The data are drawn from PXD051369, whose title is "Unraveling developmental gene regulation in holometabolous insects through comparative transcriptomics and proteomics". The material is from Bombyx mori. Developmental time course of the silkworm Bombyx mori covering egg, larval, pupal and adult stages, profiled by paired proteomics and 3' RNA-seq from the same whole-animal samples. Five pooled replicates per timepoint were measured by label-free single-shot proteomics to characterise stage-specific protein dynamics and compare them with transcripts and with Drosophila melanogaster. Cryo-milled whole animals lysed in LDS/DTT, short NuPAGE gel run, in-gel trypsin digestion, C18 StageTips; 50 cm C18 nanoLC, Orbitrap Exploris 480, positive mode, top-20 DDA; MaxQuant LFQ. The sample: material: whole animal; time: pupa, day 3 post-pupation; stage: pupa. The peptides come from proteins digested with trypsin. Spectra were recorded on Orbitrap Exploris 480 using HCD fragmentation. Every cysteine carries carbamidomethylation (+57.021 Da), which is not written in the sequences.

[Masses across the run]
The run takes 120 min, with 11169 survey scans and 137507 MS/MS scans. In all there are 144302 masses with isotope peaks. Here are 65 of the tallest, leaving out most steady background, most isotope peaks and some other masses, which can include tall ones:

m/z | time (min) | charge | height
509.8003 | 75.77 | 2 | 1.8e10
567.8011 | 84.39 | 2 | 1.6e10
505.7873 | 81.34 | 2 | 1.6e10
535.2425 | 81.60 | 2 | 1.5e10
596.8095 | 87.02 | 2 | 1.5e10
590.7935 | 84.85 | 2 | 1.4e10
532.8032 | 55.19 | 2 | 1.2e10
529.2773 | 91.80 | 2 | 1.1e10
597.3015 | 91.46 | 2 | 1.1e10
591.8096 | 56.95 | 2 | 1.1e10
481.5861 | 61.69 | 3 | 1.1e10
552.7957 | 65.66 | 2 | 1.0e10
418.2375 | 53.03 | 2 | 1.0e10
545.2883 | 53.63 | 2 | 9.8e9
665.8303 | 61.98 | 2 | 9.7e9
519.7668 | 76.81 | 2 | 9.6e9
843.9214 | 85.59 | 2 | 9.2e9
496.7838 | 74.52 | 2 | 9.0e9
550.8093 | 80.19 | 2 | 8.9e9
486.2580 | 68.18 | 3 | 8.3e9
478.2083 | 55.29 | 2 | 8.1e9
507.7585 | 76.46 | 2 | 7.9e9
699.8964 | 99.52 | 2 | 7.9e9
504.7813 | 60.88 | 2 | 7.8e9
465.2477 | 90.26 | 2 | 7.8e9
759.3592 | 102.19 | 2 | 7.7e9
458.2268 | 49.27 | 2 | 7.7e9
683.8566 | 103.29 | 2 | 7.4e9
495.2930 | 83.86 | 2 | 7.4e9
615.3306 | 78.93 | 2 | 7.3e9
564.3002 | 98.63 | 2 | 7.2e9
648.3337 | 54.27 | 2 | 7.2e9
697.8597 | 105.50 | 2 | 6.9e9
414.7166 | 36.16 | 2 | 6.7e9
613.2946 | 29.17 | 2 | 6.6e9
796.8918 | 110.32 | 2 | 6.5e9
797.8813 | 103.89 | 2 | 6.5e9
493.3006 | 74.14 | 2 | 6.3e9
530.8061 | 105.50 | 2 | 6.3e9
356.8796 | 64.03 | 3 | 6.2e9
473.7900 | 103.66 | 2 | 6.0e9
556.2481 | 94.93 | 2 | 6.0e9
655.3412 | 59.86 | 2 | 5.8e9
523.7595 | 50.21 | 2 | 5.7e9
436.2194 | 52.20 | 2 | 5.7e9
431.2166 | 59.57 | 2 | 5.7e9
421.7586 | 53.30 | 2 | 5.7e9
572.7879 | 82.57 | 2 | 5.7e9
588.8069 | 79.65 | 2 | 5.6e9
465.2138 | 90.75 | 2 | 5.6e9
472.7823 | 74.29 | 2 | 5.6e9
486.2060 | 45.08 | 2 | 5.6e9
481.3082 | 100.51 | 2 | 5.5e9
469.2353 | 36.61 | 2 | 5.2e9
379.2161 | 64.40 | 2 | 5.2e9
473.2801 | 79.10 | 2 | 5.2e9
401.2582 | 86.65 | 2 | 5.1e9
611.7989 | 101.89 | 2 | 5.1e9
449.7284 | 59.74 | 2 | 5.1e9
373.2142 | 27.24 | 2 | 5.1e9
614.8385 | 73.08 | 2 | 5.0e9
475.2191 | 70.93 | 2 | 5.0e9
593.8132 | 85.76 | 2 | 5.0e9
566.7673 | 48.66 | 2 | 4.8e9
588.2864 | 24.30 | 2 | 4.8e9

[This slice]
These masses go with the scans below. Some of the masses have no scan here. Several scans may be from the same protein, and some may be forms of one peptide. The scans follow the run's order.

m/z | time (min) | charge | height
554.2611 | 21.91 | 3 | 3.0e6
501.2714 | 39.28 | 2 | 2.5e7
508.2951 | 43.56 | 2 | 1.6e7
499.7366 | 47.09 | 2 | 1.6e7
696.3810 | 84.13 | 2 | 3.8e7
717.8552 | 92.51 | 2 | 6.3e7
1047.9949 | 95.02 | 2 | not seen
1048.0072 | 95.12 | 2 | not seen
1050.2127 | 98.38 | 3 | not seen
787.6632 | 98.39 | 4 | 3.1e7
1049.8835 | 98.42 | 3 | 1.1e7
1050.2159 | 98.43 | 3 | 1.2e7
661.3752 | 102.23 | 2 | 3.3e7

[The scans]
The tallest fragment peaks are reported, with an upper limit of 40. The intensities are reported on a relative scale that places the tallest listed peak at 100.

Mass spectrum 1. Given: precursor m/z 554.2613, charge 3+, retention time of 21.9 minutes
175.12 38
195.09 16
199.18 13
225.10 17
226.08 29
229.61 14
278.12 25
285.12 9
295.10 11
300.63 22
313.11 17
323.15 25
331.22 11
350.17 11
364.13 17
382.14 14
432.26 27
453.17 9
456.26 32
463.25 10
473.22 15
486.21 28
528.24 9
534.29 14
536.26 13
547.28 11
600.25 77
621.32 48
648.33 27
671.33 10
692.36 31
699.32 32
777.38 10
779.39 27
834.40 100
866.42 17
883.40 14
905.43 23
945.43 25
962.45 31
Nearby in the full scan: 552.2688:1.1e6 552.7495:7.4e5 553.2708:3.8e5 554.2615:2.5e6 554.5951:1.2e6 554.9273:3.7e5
Marked peaks: y1 +R at 175.12, y3 +KE at 432.26, y4 +D at 547.28, y5 +T at 648.33, y6 +E at 777.38, y7 +G at 834.40, y8 +Q at 962.45, b2 +HG at 195.09, b3 +Q at 323.15, b4 +Y at 486.21, b5 +N at 600.25, b5^2+ at 300.63, b6 +V at 699.32, b6^2+ at 350.17, y8-NH3 at 945.43, y8-NH3^2+ at 473.22, a6 at 671.33
Top hit: HGQYNVQGETDKER
Chance of being right: 99%

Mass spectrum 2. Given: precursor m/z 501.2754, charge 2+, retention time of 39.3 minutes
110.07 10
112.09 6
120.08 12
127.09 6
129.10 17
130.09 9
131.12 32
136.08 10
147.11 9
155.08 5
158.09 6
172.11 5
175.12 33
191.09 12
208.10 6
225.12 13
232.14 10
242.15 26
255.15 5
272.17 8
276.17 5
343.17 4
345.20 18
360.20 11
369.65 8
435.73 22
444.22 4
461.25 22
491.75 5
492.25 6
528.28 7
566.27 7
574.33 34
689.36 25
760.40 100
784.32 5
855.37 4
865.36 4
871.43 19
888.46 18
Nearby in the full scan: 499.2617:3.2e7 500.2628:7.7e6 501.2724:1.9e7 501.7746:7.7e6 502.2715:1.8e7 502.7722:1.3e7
Marked peaks: y1 +R at 175.12, y3 +GQ at 360.20, y4 +T at 461.25, y5 +L at 574.33, y6 +D at 689.36, y7 +A at 760.40, y8 +Q at 888.46, b2 +IQ at 242.15, y1-NH3 at 158.09, y3-NH3 at 343.17, y4-NH3 at 444.22, y8-NH3 at 871.43, y8-H2O^2+ at 435.73, b2-NH3 at 225.12, immonium R-NH3 at 112.09
Top hit: IQADLTGQR
Chance of being right: 99%

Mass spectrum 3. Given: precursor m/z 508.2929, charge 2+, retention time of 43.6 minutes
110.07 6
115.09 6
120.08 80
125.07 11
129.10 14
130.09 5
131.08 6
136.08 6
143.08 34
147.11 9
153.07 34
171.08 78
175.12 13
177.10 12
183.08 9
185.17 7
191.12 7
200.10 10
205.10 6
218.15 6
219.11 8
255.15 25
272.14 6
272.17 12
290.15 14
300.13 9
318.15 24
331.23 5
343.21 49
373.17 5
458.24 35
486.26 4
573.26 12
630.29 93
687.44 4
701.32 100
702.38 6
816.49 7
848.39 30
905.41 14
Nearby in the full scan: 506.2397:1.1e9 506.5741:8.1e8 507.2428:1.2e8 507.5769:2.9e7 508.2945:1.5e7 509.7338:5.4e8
Marked peaks: y1 +K at 147.11, y2 +A at 218.15, y3 +I at 331.23, y7 at 687.44, y8 +E at 816.49, b2 +AQ at 200.10, y1-H2O at 129.10, y1-NH3 at 130.09, b2-NH3 at 183.08
Top hit: AQETAAIIAK
Chance of being right: 90%

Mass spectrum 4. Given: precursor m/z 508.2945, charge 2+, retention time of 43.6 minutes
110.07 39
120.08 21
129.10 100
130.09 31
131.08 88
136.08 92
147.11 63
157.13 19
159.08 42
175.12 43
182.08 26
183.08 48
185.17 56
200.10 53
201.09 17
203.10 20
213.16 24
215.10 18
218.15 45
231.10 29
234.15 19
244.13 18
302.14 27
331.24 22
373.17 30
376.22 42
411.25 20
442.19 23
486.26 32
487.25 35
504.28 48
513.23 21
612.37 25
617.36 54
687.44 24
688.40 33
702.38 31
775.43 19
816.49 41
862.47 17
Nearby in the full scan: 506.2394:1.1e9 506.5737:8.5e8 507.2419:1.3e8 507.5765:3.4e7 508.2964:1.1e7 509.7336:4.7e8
Same precursor as scan 3 and at about the same time. Recurring here: that scan's b2, y1, y2, y3, y7 and y8.
Marked peaks: y1 +K at 147.11, y2 +A at 218.15, y3 +I at 331.24, y7 at 687.44, y8 +E at 816.49, b2 +AQ at 200.10, y1-H2O at 129.10, y1-NH3 at 130.09, b2-NH3 at 183.08, int. TAA at 244.13, int. ETA at 302.14, int. ETAA at 373.17
Top hit: AQETAAIIAK
Chance of being right: 99%

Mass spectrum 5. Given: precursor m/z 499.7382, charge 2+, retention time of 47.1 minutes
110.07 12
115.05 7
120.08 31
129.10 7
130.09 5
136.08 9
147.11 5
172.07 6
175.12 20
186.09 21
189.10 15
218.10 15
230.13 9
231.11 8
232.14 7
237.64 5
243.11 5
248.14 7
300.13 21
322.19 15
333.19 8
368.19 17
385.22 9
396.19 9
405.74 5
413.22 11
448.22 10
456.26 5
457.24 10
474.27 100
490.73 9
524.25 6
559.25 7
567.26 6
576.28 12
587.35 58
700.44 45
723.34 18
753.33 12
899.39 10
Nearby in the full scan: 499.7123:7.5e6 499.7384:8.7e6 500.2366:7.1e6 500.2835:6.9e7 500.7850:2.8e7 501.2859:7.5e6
Marked peaks: y1 +R at 175.12, y3 +SA at 333.19, y4 +D at 448.22, y5 +Q at 576.28, y6 +F at 723.34, y5-NH3 at 559.25, a2 at 248.14, precursor-H2O^2+ at 490.73, immonium F at 120.08
Top hit: QFFQDSAR
Chance of being right: 99%
Likely also present: GGGQIIPTTR/2 at m/z 500.28, with b2 at 115.05, b3 at 172.07, b4 at 300.13, b5 at 413.22, y4 at 474.27, y5 at 587.35, y6 at 700.44

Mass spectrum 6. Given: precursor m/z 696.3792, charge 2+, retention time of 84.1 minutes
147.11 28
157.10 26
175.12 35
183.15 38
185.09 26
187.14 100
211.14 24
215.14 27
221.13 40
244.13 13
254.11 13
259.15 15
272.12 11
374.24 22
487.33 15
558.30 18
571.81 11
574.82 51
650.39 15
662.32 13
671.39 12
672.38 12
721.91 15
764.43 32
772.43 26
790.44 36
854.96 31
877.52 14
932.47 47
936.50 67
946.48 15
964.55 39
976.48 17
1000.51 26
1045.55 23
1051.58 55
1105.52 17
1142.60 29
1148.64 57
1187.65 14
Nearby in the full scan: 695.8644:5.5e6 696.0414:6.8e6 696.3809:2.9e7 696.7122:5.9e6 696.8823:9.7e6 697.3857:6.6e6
Marked peaks: y1 +K at 147.11, y3 +NL at 374.24, y5 +YI at 650.39, y6 +N at 764.43, y7 +L at 877.52, y8 +S at 964.55, y9 +S at 1051.58, y10 +P at 1148.64, y10^2+ at 574.82, b3 +SGV at 244.13, b10-H2O at 1000.51, int. PSS-H2O at 254.11, int. PSS at 272.12, int. PSSLNY at 662.32
Top hit: SGVPSSLNYINLK
Chance of being right: 99%

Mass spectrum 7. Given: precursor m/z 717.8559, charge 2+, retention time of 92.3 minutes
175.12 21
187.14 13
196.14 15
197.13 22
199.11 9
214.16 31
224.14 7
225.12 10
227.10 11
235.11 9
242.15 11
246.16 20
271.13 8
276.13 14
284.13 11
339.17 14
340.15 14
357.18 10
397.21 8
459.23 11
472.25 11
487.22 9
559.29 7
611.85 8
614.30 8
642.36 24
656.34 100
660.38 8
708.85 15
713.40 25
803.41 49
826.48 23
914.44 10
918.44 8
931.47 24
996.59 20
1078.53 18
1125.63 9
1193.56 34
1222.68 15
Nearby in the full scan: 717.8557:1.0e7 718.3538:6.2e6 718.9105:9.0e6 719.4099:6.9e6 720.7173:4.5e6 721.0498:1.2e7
Marked peaks: y1 +R at 175.12, y2 +A at 246.16, y4 +PE at 472.25, y5 +S at 559.29, y6 +P at 656.34, y7 +F at 803.41, y8 +Q at 931.47, y9 +F at 1078.53, y10 +D at 1193.56, b2 +QL at 242.15, b3 +D at 357.18, y8-NH3 at 914.44, b2-H2O at 224.14, b2-NH3 at 225.12, b3-H2O at 339.17, b3-NH3 at 340.15, b4-NH3 at 487.22, b5-H2O at 614.30, a2 at 214.16, precursor-H2O^2+ at 708.85, int. PE-CO at 199.11, int. PE at 227.10, int. FQ at 276.13
Top hit: QLDFQFPSPEAR
Chance of being right: 99%

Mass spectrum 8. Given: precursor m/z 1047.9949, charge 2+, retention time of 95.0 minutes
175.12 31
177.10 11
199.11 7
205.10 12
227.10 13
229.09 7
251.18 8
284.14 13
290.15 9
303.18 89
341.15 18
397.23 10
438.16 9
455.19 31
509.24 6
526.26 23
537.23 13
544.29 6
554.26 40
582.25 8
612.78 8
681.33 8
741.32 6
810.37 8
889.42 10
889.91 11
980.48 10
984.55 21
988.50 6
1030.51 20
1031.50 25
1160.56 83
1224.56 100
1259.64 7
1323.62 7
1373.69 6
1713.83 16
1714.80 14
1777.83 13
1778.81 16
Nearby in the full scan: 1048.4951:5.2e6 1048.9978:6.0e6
Marked peaks: y1 +R at 175.12, y2 +D at 290.15, y4 +YE at 582.25, y5 +V at 681.33, y6 +E at 810.37, y8 +GL at 980.48, y10 +PM[+15.9949] at 1224.56, y10^2+ at 612.78, y11 +V at 1323.62, y15 at 1777.83, y15^2+ at 889.42, b2 +GF at 205.10, y10-CH4SO at 1160.56, y11-CH4SO at 1259.64, b4-H2O at 397.23, b5-H2O at 526.26, a2 at 177.10, int. PEN at 341.15, int. PENN at 455.19, int. PENNV at 554.26
Top hit: GFIPENNVPM[+15.9949]GLEVYEDR
Chance of being right: 99%

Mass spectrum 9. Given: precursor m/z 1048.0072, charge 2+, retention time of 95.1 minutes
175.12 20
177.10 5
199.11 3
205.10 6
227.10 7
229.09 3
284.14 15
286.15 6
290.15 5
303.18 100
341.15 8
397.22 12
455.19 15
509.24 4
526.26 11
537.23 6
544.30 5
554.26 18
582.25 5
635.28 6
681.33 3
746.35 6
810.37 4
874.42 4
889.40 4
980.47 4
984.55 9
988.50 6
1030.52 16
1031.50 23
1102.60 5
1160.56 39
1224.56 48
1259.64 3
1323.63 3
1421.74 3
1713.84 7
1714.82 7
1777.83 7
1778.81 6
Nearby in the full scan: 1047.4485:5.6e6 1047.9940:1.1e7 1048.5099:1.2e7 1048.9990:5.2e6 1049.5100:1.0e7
Same precursor as scan 8 and at about the same time. Shared peaks include scan 8's y4, y5, y6, y8, y10, y11, y15 and y15^2+.
Marked peaks: y1 +R at 175.12, y2 +D at 290.15, y4 +YE at 582.25, y5 +V at 681.33, y6 +E at 810.37, y8 +GL at 980.47, y10 +PM[+15.9949] at 1224.56, y11 +V at 1323.63, y15 at 1777.83, y15^2+ at 889.40, b2 +GF at 205.10, y10-CH4SO at 1160.56, y11-CH4SO at 1259.64, b4-H2O at 397.22, b5-H2O at 526.26, a2 at 177.10, int. PEN at 341.15, int. PENN at 455.19, int. PENNV at 554.26
Top hit: GFIPENNVPM[+15.9949]GLEVYEDR
Chance of being right: 85%
Other possibilities: GFIPENNVP[+15.9949]MGLEVYEDR [5%]
The site of the modification is ambiguous.

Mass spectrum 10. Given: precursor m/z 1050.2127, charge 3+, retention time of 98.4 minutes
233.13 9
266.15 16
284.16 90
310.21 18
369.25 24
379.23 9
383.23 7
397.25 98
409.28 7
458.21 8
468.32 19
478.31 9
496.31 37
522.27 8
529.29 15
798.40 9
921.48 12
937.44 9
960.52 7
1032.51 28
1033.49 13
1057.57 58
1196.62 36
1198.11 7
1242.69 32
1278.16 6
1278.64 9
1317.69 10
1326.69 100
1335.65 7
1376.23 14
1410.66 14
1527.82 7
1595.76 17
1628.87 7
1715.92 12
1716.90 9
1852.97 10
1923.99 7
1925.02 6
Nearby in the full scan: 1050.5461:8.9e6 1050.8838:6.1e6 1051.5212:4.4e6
Marked peaks: y4 at 522.27, y8 at 960.52, y9 +P at 1057.57, y9^2+ at 529.29, y11 +GK at 1242.69, y14 +GLD at 1527.82, y15 +T at 1628.87, y16 +S at 1715.92, y17 +H at 1852.97, y18 +A at 1923.99, b3 +SPV at 284.16, b4 +L at 397.25, b5 +V at 496.31, b3-H2O at 266.15, b4-H2O at 379.23, b5-H2O at 478.31, a4 at 369.25, a5 at 468.32, int. PVL at 310.21, int. PVLV at 409.28
Top hit: SPVLVPYPNWAAHSTGLDGKPPEIVSPYR via the M+1 peak
Chance of being right: 99%

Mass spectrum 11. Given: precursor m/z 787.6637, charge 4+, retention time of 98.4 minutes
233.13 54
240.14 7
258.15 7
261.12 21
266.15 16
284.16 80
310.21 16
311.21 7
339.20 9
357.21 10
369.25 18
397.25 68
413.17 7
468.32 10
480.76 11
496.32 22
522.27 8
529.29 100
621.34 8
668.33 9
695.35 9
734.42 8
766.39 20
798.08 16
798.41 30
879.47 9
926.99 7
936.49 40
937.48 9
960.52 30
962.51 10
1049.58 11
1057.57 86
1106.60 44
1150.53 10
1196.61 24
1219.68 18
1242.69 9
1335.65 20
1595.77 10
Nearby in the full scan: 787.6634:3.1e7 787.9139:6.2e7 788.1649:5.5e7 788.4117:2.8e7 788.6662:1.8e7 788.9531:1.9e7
Marked peaks: y4 at 522.27, y5 +V at 621.34, y6 +I at 734.42, y8 +PE at 960.52, y8^2+ at 480.76, y9 +P at 1057.57, y9^2+ at 529.29, y11 +GK at 1242.69, y17^2+ at 926.99, y18^2+ +A at 962.51, y22^2+ at 1196.61, y22^3+ at 798.08, b3 +SPV at 284.16, b4 +L at 397.25, b5 +V at 496.32, b3-H2O at 266.15, a4 at 369.25, a5 at 468.32, int. PY-CO at 233.13, int. PY at 261.12, int. PVL at 310.21
Top hit: SPVLVPYPNWAAHSTGLDGKPPEIVSPYR
Chance of being right: 90%

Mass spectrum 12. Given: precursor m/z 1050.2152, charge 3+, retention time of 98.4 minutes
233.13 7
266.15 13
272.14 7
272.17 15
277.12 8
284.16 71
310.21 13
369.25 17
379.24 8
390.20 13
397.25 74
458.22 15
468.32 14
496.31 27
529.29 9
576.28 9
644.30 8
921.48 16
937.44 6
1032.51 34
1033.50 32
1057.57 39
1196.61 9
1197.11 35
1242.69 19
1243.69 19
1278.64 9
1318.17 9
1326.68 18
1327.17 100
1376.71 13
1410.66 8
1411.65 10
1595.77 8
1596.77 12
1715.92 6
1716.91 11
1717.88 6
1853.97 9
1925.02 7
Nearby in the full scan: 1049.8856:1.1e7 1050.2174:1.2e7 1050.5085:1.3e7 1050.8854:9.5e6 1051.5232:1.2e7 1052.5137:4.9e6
Relative to scan 11, this peptide measures about 1.00 Da heavier. Recurring here: scan 11's b3, b4, b5, y9, y9^2+ and y11. Shifted by that mass, divided by the ion's charge: that scan's y22^2+ to 1197.11.
Marked peaks: y9 at 1057.57, y9^2+ at 529.29, y11 +GK at 1242.69, y16 at 1715.92, y22^2+ at 1197.11, y23^2+ +Y at 1278.64, y24^2+ +P at 1327.17, y25^2+ +V at 1376.71, b3 +SPV at 284.16, b4 +L at 397.25, b5 +V at 496.31, y24-H2O^2+ at 1318.17, b3-H2O at 266.15, b4-H2O at 379.24, a4 at 369.25, a5 at 468.32, int. PVL at 310.21, y11 iso1 at 1243.69
Top hit: SPVLVPYPN[+0.9840]WAAHSTGLDGKPPEIVSPYR
Chance of being right: 55%
Other possibilities: SPVLVPYPNWAAHSTGLDGKPPEIVSPYR via the M+1 peak [5%]; another sequence or form [40%]
A deamidated peptide is hard to tell from a heavier isotope of the unmodified one.

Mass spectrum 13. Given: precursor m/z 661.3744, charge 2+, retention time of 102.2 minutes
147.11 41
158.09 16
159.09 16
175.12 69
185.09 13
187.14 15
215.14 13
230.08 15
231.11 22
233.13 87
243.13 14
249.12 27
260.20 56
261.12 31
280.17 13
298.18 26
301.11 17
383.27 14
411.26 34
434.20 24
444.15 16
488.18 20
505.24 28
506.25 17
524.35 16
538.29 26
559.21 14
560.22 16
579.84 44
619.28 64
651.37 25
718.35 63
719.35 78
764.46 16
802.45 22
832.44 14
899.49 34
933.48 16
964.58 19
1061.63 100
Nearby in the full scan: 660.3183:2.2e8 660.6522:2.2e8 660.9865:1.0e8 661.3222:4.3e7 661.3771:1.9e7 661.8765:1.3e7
Marked peaks: y1 +K at 147.11, y2 +L at 260.20, y4 +YD at 538.29, y5 +I at 651.37, y6 +I at 764.46, y8 +SL at 964.58, y9 +P at 1061.63, y10^2+ +P at 579.84, b2 +YP at 261.12, a2 at 233.13, int. PSL-H2O at 280.17, int. PSL at 298.18, int. PSLI at 411.26, int. PSLII at 524.35
Top hit: YPPSLIIYDLK
Chance of being right: 99%
Likely also present: EFNDALELDTIVNASGDR/3 at m/z 660.32, with y1 at 175.12, y4 at 434.20, y5 at 505.24, y6 at 619.28, y7 at 718.35

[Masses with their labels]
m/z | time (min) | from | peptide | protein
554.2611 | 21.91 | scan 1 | HGQYNVQGETDKER | Serine/threonine-protein phosphatase PGAM5, mitochondrial (A0A8R2AQZ6)
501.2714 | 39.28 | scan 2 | IQADLTGQR | Serine/threonine-protein phosphatase PGAM5, mitochondrial (A0A8R2AQZ6)
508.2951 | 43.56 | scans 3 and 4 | AQETAAIIAK | Serine/threonine-protein phosphatase PGAM5, mitochondrial (A0A8R2AQZ6)
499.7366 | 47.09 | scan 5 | QFFQDSAR | Serine/threonine-protein phosphatase PGAM5, mitochondrial (A0A8R2AQZ6)
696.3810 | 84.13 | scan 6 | SGVPSSLNYINLK | Yellow-f (A0A0S1NHV8)
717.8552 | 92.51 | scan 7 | QLDFQFPSPEAR | Yellow-f (A0A0S1NHV8)
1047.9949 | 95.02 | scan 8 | GFIPENNVPM[+15.9949]GLEVYEDR | Yellow-f (A0A0S1NHV8)
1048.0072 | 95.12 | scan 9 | GFIPENNVPM[+15.9949]GLEVYEDR (site uncertain) | Yellow-f (A0A0S1NHV8)
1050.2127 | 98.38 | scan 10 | SPVLVPYPNWAAHSTGLDGKPPEIVSPYR via the M+1 peak | Yellow-f (A0A0S1NHV8)
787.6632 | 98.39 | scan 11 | SPVLVPYPNWAAHSTGLDGKPPEIVSPYR | Yellow-f (A0A0S1NHV8)
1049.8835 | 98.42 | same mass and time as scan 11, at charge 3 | SPVLVPYPNWAAHSTGLDGKPPEIVSPYR | Yellow-f (A0A0S1NHV8)
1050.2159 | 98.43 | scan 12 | SPVLVPYPN[+0.9840]WAAHSTGLDGKPPEIVSPYR (uncertain) | Yellow-f (A0A0S1NHV8), if the peptide is right
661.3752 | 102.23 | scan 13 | YPPSLIIYDLK | Yellow-f (A0A0S1NHV8)

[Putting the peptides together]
- Scans 1, 2, 3, 4 and 5: 4 peptides of Serine/threonine-protein phosphatase PGAM5, mitochondrial (A0A8R2AQZ6). These scans cover residues 99-112, 120-128, 147-156 and 191-198 of its 284 residues.
- Scans 6, 7, 8, 9, 10, 11 and 13: 5 peptides of Yellow-f (A0A0S1NHV8). These scans cover residues 30-41, 49-66, 76-88, 94-122 and 149-159 of its 456 residues. Scan 12 may belong here too.